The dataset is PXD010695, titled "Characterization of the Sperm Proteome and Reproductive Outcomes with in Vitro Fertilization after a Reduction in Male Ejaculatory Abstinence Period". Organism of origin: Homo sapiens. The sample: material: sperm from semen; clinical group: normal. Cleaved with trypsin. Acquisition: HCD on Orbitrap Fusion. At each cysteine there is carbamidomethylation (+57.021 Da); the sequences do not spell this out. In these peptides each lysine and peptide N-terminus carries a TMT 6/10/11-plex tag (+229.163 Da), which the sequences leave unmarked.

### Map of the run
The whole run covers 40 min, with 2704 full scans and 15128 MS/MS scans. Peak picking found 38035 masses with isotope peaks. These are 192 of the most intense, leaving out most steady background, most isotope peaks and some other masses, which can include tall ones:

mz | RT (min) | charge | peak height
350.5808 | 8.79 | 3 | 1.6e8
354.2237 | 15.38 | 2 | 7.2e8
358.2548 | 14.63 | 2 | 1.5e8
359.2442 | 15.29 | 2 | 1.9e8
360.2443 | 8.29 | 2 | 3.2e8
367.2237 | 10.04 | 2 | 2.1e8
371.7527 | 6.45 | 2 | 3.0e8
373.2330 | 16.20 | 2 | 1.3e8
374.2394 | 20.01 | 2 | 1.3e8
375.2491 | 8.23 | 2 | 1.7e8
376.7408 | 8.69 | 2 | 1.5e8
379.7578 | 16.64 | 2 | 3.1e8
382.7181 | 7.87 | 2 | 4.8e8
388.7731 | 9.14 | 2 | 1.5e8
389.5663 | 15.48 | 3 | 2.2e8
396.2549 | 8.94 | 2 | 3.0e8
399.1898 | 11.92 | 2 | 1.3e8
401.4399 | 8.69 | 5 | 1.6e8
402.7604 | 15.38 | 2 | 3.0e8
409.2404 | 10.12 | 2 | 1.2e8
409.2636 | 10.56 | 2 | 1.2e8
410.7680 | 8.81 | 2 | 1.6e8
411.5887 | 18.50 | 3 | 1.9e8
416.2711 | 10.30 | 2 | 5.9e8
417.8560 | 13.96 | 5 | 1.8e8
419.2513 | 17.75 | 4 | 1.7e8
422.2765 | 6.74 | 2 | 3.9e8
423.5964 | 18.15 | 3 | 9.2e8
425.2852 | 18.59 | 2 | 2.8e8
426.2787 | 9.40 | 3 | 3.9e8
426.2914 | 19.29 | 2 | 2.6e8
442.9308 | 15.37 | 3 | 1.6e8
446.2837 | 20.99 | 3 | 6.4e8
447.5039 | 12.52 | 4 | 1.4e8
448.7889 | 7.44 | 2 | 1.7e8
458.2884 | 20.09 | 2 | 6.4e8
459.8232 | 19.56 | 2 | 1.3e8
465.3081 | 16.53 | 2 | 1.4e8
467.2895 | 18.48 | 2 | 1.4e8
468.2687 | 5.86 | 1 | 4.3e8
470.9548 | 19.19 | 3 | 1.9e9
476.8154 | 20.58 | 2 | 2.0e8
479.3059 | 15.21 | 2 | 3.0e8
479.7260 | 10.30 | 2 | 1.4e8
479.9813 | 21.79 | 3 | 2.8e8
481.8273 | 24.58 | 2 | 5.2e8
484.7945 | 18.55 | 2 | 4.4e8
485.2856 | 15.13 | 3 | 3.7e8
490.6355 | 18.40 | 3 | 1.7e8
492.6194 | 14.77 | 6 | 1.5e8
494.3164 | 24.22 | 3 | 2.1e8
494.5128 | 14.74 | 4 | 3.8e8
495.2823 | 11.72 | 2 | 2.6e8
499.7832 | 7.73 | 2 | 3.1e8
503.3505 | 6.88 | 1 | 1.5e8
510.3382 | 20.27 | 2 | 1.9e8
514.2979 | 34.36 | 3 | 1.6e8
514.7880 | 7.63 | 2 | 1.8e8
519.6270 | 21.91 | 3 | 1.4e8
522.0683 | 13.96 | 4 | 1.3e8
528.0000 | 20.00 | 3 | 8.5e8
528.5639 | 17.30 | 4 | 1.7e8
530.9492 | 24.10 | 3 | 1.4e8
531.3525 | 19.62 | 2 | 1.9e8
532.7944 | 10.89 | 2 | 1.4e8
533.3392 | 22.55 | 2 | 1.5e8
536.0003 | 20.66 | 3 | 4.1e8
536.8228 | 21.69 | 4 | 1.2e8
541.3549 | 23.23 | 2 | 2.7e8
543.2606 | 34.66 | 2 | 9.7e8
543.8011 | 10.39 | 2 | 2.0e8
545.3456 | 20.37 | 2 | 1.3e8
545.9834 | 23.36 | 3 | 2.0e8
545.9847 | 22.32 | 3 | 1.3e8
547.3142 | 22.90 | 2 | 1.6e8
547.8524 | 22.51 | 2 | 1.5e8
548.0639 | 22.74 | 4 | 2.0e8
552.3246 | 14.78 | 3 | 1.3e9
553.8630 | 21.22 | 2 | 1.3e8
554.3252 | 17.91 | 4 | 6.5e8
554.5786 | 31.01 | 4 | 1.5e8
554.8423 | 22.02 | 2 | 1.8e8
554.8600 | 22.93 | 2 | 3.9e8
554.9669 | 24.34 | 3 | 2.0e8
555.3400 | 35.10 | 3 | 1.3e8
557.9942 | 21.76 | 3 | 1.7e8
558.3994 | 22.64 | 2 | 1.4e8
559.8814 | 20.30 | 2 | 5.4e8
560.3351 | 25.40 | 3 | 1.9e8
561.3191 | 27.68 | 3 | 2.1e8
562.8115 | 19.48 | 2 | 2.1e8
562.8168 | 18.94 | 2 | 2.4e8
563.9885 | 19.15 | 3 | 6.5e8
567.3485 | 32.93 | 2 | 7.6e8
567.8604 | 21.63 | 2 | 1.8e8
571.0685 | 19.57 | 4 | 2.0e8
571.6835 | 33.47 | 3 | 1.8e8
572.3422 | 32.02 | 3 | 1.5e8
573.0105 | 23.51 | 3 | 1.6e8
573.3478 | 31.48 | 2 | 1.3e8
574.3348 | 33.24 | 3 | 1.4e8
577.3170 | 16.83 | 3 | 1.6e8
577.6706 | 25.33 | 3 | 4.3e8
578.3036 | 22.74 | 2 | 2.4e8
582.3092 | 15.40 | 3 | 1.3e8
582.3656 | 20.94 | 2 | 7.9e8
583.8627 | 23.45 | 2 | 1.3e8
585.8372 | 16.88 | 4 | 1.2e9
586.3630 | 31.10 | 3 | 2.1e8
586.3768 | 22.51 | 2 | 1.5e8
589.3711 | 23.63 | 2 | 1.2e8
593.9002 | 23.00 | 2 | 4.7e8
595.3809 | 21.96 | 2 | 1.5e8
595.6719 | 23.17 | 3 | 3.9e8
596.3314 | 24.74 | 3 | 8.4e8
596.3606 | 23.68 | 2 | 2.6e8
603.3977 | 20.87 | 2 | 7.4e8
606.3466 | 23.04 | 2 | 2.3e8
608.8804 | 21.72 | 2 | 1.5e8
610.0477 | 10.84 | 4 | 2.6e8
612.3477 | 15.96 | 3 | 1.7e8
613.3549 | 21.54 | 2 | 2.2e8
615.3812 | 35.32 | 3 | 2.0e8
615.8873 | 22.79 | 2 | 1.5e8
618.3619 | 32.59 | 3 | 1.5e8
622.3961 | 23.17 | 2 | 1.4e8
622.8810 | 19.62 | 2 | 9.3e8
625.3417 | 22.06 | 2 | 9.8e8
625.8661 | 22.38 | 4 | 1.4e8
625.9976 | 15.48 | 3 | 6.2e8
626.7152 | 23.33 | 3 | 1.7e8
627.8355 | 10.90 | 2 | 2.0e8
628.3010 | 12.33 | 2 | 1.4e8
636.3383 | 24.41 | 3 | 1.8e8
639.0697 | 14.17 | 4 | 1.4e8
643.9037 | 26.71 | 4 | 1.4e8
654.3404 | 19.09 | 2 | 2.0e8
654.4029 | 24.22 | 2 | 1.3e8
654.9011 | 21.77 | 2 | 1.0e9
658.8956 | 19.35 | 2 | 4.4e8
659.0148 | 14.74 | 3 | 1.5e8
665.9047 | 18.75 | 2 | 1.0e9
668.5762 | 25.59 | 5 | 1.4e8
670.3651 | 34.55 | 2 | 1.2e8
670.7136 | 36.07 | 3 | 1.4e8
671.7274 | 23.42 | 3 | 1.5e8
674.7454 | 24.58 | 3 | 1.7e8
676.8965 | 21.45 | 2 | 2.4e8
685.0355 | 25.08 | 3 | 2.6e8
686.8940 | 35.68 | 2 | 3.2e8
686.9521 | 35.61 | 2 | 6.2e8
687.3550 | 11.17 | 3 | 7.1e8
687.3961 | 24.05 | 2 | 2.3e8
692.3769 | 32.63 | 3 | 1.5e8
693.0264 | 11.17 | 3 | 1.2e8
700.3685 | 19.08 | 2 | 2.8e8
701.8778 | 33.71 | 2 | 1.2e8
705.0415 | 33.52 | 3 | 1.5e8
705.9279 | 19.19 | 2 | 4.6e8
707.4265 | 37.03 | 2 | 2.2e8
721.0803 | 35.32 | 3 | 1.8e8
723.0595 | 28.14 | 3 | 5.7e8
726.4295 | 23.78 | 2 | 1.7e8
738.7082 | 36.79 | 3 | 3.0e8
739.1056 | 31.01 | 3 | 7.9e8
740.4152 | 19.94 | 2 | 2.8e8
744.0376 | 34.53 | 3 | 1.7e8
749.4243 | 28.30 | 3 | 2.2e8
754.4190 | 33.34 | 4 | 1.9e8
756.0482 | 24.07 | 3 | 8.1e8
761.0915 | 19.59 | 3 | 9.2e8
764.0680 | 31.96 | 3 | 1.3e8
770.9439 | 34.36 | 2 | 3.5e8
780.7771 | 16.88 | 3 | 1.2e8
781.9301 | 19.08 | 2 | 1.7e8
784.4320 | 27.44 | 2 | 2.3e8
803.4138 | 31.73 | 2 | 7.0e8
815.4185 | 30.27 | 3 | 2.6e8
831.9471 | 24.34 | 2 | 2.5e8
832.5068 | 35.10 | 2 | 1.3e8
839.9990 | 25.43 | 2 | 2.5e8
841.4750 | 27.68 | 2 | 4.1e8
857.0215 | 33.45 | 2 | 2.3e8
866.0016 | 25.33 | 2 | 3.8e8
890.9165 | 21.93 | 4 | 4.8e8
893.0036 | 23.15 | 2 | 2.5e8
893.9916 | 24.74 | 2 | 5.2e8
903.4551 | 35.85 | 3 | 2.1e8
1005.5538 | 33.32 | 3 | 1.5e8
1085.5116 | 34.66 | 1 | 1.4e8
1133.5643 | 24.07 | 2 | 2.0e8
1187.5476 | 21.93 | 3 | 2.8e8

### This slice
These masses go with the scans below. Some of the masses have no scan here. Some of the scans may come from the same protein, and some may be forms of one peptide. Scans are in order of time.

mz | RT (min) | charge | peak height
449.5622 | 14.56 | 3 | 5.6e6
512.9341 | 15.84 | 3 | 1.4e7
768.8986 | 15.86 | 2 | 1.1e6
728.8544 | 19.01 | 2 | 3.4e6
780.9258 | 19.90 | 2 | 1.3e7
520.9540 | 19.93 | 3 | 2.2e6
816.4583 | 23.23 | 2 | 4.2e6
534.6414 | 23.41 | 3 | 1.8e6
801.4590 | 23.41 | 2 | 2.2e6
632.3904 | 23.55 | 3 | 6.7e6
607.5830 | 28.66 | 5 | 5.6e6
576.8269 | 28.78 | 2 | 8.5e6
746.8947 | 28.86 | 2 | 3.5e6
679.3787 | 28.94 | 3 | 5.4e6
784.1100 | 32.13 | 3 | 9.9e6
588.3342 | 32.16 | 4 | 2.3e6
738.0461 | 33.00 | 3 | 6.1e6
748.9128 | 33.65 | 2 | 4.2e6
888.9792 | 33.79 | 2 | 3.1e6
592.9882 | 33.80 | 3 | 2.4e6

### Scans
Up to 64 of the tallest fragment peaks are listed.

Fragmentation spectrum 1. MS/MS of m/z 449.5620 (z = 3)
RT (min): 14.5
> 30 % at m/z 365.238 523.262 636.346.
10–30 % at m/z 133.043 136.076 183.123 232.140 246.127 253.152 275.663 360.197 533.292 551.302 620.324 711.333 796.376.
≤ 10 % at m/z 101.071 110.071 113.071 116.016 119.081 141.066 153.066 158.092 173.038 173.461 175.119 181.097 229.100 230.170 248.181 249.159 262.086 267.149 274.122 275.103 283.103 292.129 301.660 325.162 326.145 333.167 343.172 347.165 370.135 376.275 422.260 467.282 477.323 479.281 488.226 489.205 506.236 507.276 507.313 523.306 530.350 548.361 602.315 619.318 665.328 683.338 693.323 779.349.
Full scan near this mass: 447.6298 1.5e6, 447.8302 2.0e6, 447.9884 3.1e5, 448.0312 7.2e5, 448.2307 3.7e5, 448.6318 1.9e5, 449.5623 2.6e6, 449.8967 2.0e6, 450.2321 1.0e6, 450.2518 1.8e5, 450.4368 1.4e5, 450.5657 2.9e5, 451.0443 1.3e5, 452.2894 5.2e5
ID: YGTCIYQGR (99%)
Fragment annotation: Imm-Q 101.07; Imm-C(cam) 133.04; Imm-Y 136.08; y1-NH3 158.09; y1 175.12; cleaved tag 230.17; y2 232.14; int CI-CO 246.13; int TC 262.09; int CI 274.12; int YQ 292.13; y3-NH3 343.17; y3 360.20; a1 365.24; a2 422.26; y4-NH3 506.24; y4 523.26; a3 523.31; b3-H2O 533.29; b3 551.30; y5-NH3 619.32; y5 636.35; a4 683.34; b4-H2O 693.32; b4 711.33; y6-NH3 779.35; y6 796.38

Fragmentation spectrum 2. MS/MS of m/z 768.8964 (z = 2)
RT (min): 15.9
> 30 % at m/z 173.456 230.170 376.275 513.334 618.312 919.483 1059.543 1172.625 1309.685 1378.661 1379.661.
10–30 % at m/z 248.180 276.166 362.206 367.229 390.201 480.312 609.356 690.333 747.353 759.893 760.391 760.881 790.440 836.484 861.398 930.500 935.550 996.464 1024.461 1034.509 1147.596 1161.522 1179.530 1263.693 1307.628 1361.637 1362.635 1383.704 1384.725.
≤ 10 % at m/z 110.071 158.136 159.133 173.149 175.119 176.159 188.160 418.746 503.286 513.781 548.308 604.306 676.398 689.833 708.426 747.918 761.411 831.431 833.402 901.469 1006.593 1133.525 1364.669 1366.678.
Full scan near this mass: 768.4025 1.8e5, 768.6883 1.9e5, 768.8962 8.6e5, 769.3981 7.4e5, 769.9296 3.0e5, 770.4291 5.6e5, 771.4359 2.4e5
ID: CLDENYHK (99%)
Fragment annotation: Imm-H 110.07; cleaved tag 230.17; a1 362.21; y1 376.28; b1 390.20; b2 503.29; y2 513.33; b3 618.31; y3 676.40; b4 747.35; p-H2O 2+ 759.89; p-NH3 2+ 760.39; y4 790.44; a5 833.40; b5 861.40; y5-H2O 901.47; y5 919.48; a6 996.46; b6 1024.46; y6 1034.51; a7 1133.53; y7 1147.60; b7 1161.52

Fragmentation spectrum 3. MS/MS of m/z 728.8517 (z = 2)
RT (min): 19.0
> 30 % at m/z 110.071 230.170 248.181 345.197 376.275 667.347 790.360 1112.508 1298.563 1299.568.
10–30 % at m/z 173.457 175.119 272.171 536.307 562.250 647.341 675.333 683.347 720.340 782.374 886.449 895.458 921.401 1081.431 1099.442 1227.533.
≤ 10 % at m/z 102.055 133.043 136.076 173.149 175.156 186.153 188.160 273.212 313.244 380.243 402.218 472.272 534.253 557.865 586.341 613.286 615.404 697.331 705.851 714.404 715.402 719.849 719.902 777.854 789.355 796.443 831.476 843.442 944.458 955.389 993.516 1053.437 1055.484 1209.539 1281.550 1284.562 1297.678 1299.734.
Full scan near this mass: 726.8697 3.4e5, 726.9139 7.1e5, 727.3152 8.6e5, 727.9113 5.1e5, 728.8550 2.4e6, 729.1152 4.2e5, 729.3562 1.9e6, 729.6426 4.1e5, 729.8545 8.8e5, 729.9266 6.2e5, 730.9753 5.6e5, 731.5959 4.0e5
ID: DGCIDMCK (99%)
Fragment annotation: Imm-C(cam) 133.04; cleaved tag 230.17; b1 345.20; y1 376.28; b2 402.22; a3 534.25; y2 536.31; b3 562.25; a4 647.34; y3 667.35; b4 675.33; p-H2O 2+ 719.85; p-NH3 2+ 720.34; y4 782.37; b5 790.36; y5 895.46; b6 921.40; a7 1053.44; y6 1055.48; b7 1081.43; y7 1112.51

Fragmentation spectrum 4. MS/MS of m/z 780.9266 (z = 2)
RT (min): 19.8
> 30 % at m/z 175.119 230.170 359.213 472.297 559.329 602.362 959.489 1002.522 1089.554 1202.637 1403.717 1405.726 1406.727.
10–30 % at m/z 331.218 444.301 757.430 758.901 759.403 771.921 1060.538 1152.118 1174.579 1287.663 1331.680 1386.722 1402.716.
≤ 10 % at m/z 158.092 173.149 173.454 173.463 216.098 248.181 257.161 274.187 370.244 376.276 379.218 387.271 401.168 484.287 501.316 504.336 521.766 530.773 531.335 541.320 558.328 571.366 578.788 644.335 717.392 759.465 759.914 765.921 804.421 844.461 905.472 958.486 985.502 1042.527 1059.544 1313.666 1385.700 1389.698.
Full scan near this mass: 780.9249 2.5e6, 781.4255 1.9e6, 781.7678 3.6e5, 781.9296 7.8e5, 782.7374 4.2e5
ID: ELSPTSDTNLVR (99%)
Fragment annotation: y1-NH3 158.09; y1 175.12; int TN 216.10; cleaved tag 230.17; y2-NH3 257.16; y2 274.19; a1 331.22; b1 359.21; y3-NH3 370.24; y3 387.27; int PTSD 401.17; a2 444.30; b2 472.30; y4-NH3 484.29; y4 501.32; a3 531.34; b3-H2O 541.32; b3 559.33; y5 602.36; y6 717.39; b5 757.43; p-H2O 2+ 771.92; y7 804.42; b6 844.46; y8 905.47; b7 959.49; y9-NH3 985.50; y9 1002.52; b8-H2O 1042.53; b8 1060.54; y10 1089.55; b9 1174.58; y11 1202.64; b10 1287.66; b11 1386.72

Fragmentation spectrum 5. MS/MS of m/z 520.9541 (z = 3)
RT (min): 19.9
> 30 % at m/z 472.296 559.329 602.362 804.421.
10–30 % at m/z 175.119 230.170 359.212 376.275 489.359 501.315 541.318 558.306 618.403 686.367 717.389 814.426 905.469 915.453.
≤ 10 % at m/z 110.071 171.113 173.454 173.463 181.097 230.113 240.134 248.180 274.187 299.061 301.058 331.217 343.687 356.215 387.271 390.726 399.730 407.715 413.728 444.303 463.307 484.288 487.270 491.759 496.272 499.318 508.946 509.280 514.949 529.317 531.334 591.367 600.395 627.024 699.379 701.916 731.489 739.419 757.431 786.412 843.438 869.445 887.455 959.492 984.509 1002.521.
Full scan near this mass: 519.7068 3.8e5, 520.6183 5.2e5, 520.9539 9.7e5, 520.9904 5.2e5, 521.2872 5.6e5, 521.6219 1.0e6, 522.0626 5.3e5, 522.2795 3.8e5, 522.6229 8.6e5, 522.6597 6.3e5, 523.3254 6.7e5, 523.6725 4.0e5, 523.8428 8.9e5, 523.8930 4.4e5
The same neutral mass as scan 4, at another charge and at about the same time. The peaks in common include scan 4's y2, y3, y4, y5, y6, y7, y8 and y9.
ID: ELSPTSDTNLVR (99%)
Fragment annotation: y1 175.12; cleaved tag 230.17; y2 274.19; a1 331.22; b1 359.21; y3 387.27; a2 444.30; b2 472.30; y4-NH3 484.29; y4 501.32; p-H2O 3+ 514.95; a3 531.33; b3-H2O 541.32; b3 559.33; y5 602.36; y6-H2O 699.38; y6 717.39; b5-H2O 739.42; b5 757.43; y7-H2O 786.41; y7 804.42; y8-H2O 887.46; y8 905.47; b7 959.49; y9-H2O 984.51; y9 1002.52

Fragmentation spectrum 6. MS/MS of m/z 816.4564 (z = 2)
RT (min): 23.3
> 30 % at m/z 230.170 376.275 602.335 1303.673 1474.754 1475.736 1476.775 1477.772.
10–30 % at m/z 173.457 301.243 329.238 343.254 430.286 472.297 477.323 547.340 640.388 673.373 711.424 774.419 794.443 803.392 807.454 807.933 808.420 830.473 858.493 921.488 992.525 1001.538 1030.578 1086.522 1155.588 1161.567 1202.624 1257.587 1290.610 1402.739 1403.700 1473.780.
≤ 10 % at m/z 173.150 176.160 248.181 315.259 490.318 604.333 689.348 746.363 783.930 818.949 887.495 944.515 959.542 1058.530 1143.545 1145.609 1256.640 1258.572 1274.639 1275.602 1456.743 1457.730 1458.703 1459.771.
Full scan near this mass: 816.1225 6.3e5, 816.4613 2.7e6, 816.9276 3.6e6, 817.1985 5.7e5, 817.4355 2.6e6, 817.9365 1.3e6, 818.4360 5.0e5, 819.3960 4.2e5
ID: VTGDATFAYTK (99%)
Fragment annotation: cleaved tag 230.17; a1 301.24; b1 329.24; y1 376.28; b2 430.29; y2 477.32; b4 602.34; y3 640.39; b5 673.37; y4 711.42; b6 774.42; p-H2O 2+ 807.45; y5 858.49; b7 921.49; y6 959.54; b8 992.53; y7 1030.58; y8 1145.61; b9 1155.59; y9 1202.62; b10 1256.64; y10 1303.67
Likely also present: LECGGGPWGNK [z=2] - b2 472.30; y2 490.32; y3 547.34; b4 689.35; b6 803.39; y5 830.47; y6 887.50; y7 944.52; y8 1001.54; b8 1086.52; b9 1143.55; y9 1161.57; b10 1257.59; y10 1290.61

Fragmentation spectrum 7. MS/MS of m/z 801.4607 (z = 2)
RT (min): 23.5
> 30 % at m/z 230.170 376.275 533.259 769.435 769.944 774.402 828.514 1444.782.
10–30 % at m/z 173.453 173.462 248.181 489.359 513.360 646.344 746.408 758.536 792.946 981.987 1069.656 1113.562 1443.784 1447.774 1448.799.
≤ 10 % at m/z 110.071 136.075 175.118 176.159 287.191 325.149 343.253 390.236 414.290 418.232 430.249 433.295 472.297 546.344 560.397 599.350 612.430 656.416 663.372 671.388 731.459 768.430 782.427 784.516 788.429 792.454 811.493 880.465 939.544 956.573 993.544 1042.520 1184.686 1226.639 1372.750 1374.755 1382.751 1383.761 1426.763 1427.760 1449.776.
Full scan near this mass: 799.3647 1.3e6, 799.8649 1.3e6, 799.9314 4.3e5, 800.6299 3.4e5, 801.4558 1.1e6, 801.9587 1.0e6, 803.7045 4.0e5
ID: GMDLQPGNALK (99%)
Fragment annotation: cleaved tag 230.17; b1 287.19; y1 376.28; a2 390.24; b2 418.23; y2 489.36; b3 533.26; y3 560.40; b4 646.34; y5 731.46; a5 746.41; b5 774.40; p-H2O 2+ 792.45; p-NH3 2+ 792.95; y6-NH3 811.49; y6 828.51; y7-NH3 939.54; y7 956.57; b8 1042.52; y8 1069.66; b9 1113.56; y9 1184.69; b10 1226.64

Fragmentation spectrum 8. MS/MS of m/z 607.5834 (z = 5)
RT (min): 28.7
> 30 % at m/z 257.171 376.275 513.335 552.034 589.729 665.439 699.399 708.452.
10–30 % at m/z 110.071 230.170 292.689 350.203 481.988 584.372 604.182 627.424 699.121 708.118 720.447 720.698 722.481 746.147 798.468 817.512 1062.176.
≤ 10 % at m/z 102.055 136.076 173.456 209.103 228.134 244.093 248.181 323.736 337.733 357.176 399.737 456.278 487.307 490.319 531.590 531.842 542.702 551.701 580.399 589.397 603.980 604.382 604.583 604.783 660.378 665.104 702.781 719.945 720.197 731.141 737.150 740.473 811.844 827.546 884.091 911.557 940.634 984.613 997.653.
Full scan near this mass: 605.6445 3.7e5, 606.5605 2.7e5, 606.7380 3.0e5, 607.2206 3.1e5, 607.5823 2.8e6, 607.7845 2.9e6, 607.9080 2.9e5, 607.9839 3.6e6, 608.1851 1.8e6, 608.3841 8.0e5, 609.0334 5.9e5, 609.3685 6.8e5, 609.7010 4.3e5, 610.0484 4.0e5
ID: SKPTTLKPIILNEIVDAHK (99%)
Fragment annotation: Imm-E 102.06; Imm-H 110.07; int AH 209.10; int LN 228.13; cleaved tag 230.17; int NE 244.09; y2 2+ 257.17; y3 2+ 292.69; b2 2+ 337.73; y4 2+ 350.20; int LNE 357.18; y1 376.28; y5 2+ 399.74; y6 2+ 456.28; b7 3+ 481.99; b5 2+ 487.31; y2 513.34; b9 3+ 552.03; y3 584.37; b10 3+ 589.73; p-H2O 5+ 603.98; p-NH3 5+ 604.18; p-NH3 5+ isotope 604.38; p-NH3 5+ 2nd isotope 604.58; p-NH3 5+ 3rd isotope 604.78; b11 3+ 627.42; b12 3+ 665.44; y4 699.40; b13 3+ 708.45; b7 2+ 722.48; b14 3+ 746.15; y5 798.47; b16 3+ 817.51; b9 2+ 827.55; b10 2+ 884.09; y6 911.56; b11 2+ 940.63; b12 2+ 997.65; b13 2+ 1062.18

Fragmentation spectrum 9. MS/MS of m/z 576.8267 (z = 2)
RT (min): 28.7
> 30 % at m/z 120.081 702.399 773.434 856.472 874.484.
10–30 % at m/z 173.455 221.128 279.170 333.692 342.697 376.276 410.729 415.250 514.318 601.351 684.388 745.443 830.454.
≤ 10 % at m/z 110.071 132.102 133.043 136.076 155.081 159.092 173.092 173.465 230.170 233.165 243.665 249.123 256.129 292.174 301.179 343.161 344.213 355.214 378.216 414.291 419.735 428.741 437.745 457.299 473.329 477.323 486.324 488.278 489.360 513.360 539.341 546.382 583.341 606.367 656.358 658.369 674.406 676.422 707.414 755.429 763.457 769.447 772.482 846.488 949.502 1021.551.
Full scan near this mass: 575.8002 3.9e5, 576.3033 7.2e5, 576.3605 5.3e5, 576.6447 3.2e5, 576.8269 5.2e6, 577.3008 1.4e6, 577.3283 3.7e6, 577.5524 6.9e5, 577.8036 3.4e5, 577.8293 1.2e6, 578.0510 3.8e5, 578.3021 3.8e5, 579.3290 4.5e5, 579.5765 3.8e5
ID: GQVSTATFL (99%)
Fragment annotation: Imm-F 120.08; y1 132.10; int TA-H2O 155.08; int TA 173.09; int TF-CO 221.13; cleaved tag 230.17; int TF 249.12; y2 279.17; b2 415.25; a3 486.32; b3 514.32; b4-H2O 583.34; b4 601.35; a5 674.41; b5-H2O 684.39; b5 702.40; a6 745.44; b6-H2O 755.43; b6 773.43; a7 846.49; b7-H2O 856.47; b7 874.48; b8 1021.55

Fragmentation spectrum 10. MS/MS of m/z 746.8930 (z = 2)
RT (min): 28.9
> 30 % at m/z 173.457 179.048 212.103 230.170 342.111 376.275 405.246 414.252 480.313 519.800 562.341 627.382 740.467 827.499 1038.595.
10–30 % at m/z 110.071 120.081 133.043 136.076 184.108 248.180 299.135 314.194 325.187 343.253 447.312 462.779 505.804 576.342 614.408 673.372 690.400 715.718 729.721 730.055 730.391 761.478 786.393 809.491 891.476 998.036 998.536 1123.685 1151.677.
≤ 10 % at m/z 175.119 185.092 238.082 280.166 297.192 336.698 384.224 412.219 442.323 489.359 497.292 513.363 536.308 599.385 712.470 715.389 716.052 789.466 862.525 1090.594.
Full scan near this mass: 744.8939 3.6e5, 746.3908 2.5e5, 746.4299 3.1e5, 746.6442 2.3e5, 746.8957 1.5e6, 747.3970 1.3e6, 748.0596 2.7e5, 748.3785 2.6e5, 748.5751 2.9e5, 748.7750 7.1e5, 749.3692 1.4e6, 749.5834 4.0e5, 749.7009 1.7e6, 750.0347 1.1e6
ID: IHFISPNIYC (99%)
Fragment annotation: Imm-H 110.07; Imm-F 120.08; Imm-C(cam) 133.04; Imm-Y 136.08; y1 179.05; int PN-CO 184.11; int SP 185.09; int PN 212.10; cleaved tag 230.17; int SPN 299.14; int PNI 325.19; y2 342.11; b1 343.25; b5-H2O 2+ 405.25; int ISPN 412.22; b5 2+ 414.25; b6 2+ 462.78; b2 480.31; b7 2+ 519.80; b8 2+ 576.34; a3 599.39; b3 627.38; a4 712.47; b4 740.47; b5-H2O 809.49; b5 827.50; b7 1038.60; a8 1123.69; b8 1151.68

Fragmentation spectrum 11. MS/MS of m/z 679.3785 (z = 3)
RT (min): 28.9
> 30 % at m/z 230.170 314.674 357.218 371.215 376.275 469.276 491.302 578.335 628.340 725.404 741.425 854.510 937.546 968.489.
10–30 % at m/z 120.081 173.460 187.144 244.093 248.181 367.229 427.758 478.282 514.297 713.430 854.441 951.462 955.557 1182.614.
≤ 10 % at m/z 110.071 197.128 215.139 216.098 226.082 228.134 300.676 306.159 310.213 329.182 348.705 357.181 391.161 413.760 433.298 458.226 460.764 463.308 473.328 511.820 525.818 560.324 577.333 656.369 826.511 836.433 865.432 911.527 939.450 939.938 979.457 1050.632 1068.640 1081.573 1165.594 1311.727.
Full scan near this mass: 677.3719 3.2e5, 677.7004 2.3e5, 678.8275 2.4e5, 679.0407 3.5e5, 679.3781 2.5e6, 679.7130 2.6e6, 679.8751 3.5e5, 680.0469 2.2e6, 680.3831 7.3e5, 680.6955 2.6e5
ID: HFNIITINEFSDK (99%)
Fragment annotation: Imm-H 110.07; Imm-F 120.08; int IT-CO 187.14; int IT-H2O 197.13; int IT 215.14; int NE-CO 216.10; int NE-H2O 226.08; int NI 228.13; cleaved tag 230.17; int NE 244.09; b3-NH3 2+ 306.16; b3 2+ 314.67; int TIN 329.18; b1 367.23; b4 2+ 371.22; y1 376.28; int NEF 391.16; b5 2+ 427.76; int TINE 458.23; b6-H2O 2+ 469.28; b6 2+ 478.28; y2 491.30; b2 514.30; b7-H2O 2+ 525.82; y3-H2O 560.32; y3 578.34; b3 628.34; b9 2+ 656.37; a4 713.43; y4 725.40; b4 741.43; a5 826.51; y5-H2O 836.43; y5 854.44; b5 854.51; b6-H2O 937.55; y6-NH3 951.46; b6 955.56; y6 968.49; b7-H2O 1050.63; b7 1068.64; y7 1081.57; y8-NH3 1165.59; y8 1182.61; b9 1311.73

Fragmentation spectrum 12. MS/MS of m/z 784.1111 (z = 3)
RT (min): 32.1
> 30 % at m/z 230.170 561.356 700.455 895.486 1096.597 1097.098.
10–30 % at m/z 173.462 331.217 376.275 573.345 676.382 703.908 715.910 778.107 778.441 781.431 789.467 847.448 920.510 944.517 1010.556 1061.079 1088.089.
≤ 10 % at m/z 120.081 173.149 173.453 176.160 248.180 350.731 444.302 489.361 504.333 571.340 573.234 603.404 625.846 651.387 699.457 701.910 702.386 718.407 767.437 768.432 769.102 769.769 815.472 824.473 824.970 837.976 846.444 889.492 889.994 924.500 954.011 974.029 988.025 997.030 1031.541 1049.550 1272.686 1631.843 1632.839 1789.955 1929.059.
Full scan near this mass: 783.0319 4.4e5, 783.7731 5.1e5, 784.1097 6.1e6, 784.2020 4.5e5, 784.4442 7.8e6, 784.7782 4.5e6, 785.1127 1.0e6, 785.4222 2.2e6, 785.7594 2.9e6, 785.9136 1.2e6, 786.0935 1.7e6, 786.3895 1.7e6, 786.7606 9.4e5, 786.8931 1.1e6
ID: TIEELEKEMLN[Deamidated]GQK (99%)
Fragment annotation: cleaved tag 230.17; b1 331.22; y1 376.28; b2 444.30; y2 504.33; y3 561.36; b3 573.35; b7 2+ 651.39; y4 676.38; b4 702.39; y8 2+ 703.91; b8 2+ 715.91; y9 2+ 768.43; p-H2O 3+ 778.11; p-NH3 3+ 778.44; b9 2+ 781.43; y5 789.47; b5 815.47; y10 2+ 824.97; b10 2+ 837.98; y11 2+ 889.49; y11 2+ isotope 889.99; b11 2+ 895.49; y6 920.51; b6 944.52; y12 2+ 954.01; b13 2+ 988.03; y13 2+ 1010.56; y7-H2O 1031.54; y7 1049.55; b11 1789.96

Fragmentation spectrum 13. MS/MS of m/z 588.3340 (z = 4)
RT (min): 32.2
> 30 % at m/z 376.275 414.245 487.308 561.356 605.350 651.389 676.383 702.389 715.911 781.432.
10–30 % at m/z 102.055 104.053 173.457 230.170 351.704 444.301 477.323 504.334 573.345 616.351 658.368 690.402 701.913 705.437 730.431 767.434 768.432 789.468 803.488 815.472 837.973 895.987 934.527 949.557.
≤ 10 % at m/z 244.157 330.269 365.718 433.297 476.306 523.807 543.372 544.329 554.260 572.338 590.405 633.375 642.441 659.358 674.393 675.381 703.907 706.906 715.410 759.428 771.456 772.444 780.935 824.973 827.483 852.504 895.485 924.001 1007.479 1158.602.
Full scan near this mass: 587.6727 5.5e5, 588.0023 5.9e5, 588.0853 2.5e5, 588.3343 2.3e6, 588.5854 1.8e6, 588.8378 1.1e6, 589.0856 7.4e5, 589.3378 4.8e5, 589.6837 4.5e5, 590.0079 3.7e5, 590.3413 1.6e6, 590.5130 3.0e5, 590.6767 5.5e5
The same neutral mass as scan 12, at another charge and at about the same time. The peaks in common include that scan's y1, y2, y3, y4, y5, y8 2+, y9 2+ and y10 2+.
ID: TIEELEKEMLN[Deamidated]GQK (99%)
Fragment annotation: Imm-E 102.06; Imm-M 104.05; cleaved tag 230.17; y2-NH3 2+ 244.16; y1 376.28; b2 444.30; y2-NH3 487.31; y2 504.33; y3-NH3 544.33; y3 561.36; b3 573.35; int EKE 616.35; b7 2+ 651.39; y4-H2O 658.37; y4-NH3 659.36; a4 674.39; y4 676.38; b4 702.39; y8 2+ 703.91; b8-H2O 2+ 706.91; b8 2+ 715.91; y9-H2O 2+ 759.43; y9 2+ 768.43; y5-NH3 772.44; b9 2+ 781.43; y5 789.47; b5 815.47; y10 2+ 824.97; b10 2+ 837.97; b11 2+ 895.49; b11 2+ isotope 895.99; b12 2+ 924.00

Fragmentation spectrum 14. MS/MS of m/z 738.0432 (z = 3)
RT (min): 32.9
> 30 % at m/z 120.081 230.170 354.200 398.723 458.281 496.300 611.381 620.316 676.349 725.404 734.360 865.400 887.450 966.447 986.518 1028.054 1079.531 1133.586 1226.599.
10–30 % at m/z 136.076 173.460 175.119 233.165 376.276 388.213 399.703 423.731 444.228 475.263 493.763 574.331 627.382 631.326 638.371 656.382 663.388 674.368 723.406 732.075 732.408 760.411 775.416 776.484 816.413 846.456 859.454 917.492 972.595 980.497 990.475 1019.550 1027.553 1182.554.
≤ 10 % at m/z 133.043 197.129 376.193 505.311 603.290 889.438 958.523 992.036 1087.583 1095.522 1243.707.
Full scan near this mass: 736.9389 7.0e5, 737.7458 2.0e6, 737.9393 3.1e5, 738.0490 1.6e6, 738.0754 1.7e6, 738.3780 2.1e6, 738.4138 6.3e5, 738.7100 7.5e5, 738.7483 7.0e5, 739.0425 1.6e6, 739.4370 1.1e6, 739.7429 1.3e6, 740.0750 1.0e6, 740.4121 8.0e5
ID: LDPTCAVFITMNPGYAGR (99%)
Fragment annotation: Imm-F 120.08; Imm-C(cam) 133.04; Imm-Y 136.08; y1 175.12; cleaved tag 230.17; b2 458.28; y6-NH3 603.29; y6 620.32; b4-H2O 638.37; b4 656.38; y7 734.36; b5 816.41; a6 859.45; y8 865.40; b6 887.45; a7 958.52; y9 966.45; b7 986.52; y10 1079.53; b8 1133.59; y11 1226.60

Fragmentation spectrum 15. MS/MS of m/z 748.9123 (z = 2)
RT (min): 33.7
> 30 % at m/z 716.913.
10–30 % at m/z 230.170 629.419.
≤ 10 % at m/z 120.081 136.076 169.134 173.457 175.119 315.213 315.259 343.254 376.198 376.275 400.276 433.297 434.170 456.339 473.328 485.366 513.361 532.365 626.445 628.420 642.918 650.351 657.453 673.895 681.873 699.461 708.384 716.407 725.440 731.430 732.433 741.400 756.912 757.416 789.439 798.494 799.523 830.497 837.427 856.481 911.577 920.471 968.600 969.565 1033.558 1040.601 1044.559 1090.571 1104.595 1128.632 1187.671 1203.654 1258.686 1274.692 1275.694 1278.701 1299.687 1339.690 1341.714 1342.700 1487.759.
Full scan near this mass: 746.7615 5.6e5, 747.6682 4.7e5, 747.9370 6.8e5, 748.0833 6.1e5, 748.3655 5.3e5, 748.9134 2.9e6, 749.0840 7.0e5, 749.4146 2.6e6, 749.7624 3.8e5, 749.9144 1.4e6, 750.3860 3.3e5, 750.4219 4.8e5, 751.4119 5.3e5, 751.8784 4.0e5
ID: LGLM[Oxidation]EMIAFAR (90%)
Fragment annotation: Imm-F 120.08; y1 175.12; cleaved tag 230.17; a1 315.26; b1 343.25; y3-NH3 376.20; b2 400.28; a3 485.37; b3 513.36; y6 708.38; p-CH4SO 2+ 716.91; b5-CH4SO 725.44; b5 789.44; y7 837.43; b6-CH4SO 856.48; b6 920.47; b7-CH4SO 969.57; b7 1033.56; b8-CH4SO 1040.60; y10-CH4SO 1090.57; b8 1104.60; b9-CH4SO 1187.67

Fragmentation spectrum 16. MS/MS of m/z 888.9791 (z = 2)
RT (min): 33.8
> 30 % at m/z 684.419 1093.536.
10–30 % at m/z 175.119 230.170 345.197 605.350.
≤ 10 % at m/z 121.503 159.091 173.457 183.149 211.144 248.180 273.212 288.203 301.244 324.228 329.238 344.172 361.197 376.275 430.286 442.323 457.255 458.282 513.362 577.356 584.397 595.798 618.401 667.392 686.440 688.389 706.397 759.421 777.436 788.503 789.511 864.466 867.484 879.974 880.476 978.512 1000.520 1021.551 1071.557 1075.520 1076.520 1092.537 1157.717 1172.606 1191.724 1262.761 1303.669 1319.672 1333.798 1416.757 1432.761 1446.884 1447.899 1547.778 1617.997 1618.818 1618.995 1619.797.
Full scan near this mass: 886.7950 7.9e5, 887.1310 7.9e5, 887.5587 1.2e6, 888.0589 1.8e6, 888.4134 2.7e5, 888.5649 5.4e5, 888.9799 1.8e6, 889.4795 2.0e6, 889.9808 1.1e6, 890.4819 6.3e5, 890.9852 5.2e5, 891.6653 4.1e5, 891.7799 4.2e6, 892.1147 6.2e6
ID: DLFTASNDPLLWR (99%)
Fragment annotation: Imm-W 159.09; y1 175.12; int PL-CO 183.15; int PL 211.14; cleaved tag 230.17; int PLL 324.23; y2-NH3 344.17; b1 345.20; y2 361.20; a2 430.29; b2 458.28; a3 577.36; b3 605.35; y5-NH3 667.39; y5 684.42; b4-H2O 688.39; b4 706.40; b5-H2O 759.42; b5 777.44; b6 864.47; p-H2O 2+ 879.97; p-H2O 2+ isotope 880.48; b7 978.51; y8 1000.52; y9 1071.56; b8-H2O 1075.52; b8-H2O isotope 1076.52; b8 1093.54; y10 1172.61; b10 1303.67; y11 1319.67; b11 1416.76; y12 1432.76
Likely also present: VLAATSLTGLLEK [z=2] - y1 376.28; b2 442.32; b3 513.36; b4 584.40; y3 618.40; y5 788.50

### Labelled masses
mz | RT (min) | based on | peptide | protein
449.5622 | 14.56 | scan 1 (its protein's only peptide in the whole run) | YGTCIYQGR | DEFA1 (or a close relative) (rests on one peptide)
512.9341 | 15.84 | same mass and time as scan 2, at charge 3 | CLDENYHK | HGD
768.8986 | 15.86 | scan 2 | CLDENYHK | HGD
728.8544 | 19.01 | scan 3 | DGCIDMCK | DNAH7
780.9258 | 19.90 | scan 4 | ELSPTSDTNLVR | DNAH7
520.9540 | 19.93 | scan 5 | ELSPTSDTNLVR | DNAH7
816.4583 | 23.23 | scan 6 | VTGDATFAYTK | DNAH7
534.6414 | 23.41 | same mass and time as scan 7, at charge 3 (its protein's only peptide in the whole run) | GMDLQPGNALK | LRRC47 (rests on one peptide)
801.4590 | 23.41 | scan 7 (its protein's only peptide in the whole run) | GMDLQPGNALK | LRRC47 (rests on one peptide)
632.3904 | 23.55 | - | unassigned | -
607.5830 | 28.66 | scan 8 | SKPTTLKPIILNEIVDAHK | DNAH7
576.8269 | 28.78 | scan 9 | GQVSTATFL | GPD1L
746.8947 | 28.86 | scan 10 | IHFISPNIYC | PSMB7
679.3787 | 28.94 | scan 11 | HFNIITINEFSDK | DNAH7
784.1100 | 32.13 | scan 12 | TIEELEKEMLN[Deamidated]GQK | GPD1L
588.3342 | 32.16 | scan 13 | TIEELEKEMLN[Deamidated]GQK | GPD1L
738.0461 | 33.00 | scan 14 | LDPTCAVFITMNPGYAGR | DNAH7
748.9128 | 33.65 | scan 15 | LGLM[Oxidation]EMIAFAR | GPD1L
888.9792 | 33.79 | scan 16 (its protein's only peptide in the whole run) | DLFTASNDPLLWR | FBXO7 (rests on one peptide)
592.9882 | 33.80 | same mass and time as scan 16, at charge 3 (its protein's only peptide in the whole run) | DLFTASNDPLLWR | FBXO7 (rests on one peptide)

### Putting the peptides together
- Scans 3, 4, 5, 6, 8, 11 and 14: 6 peptides of Dynein axonemal heavy chain 7 (DNAH7, Q8WXX0). These scans cover residues 455-473, 1158-1168, 1420-1437, 1803-1814, 2109-2121 and 2528-2535 of its 4024 residues.
- Scans 9, 12, 13 and 15: 3 peptides of Glycerol-3-phosphate dehydrogenase 1-like protein (GPD1L, Q8N335). These scans cover residues 232-242, 247-255 and 285-298 of its 351 residues.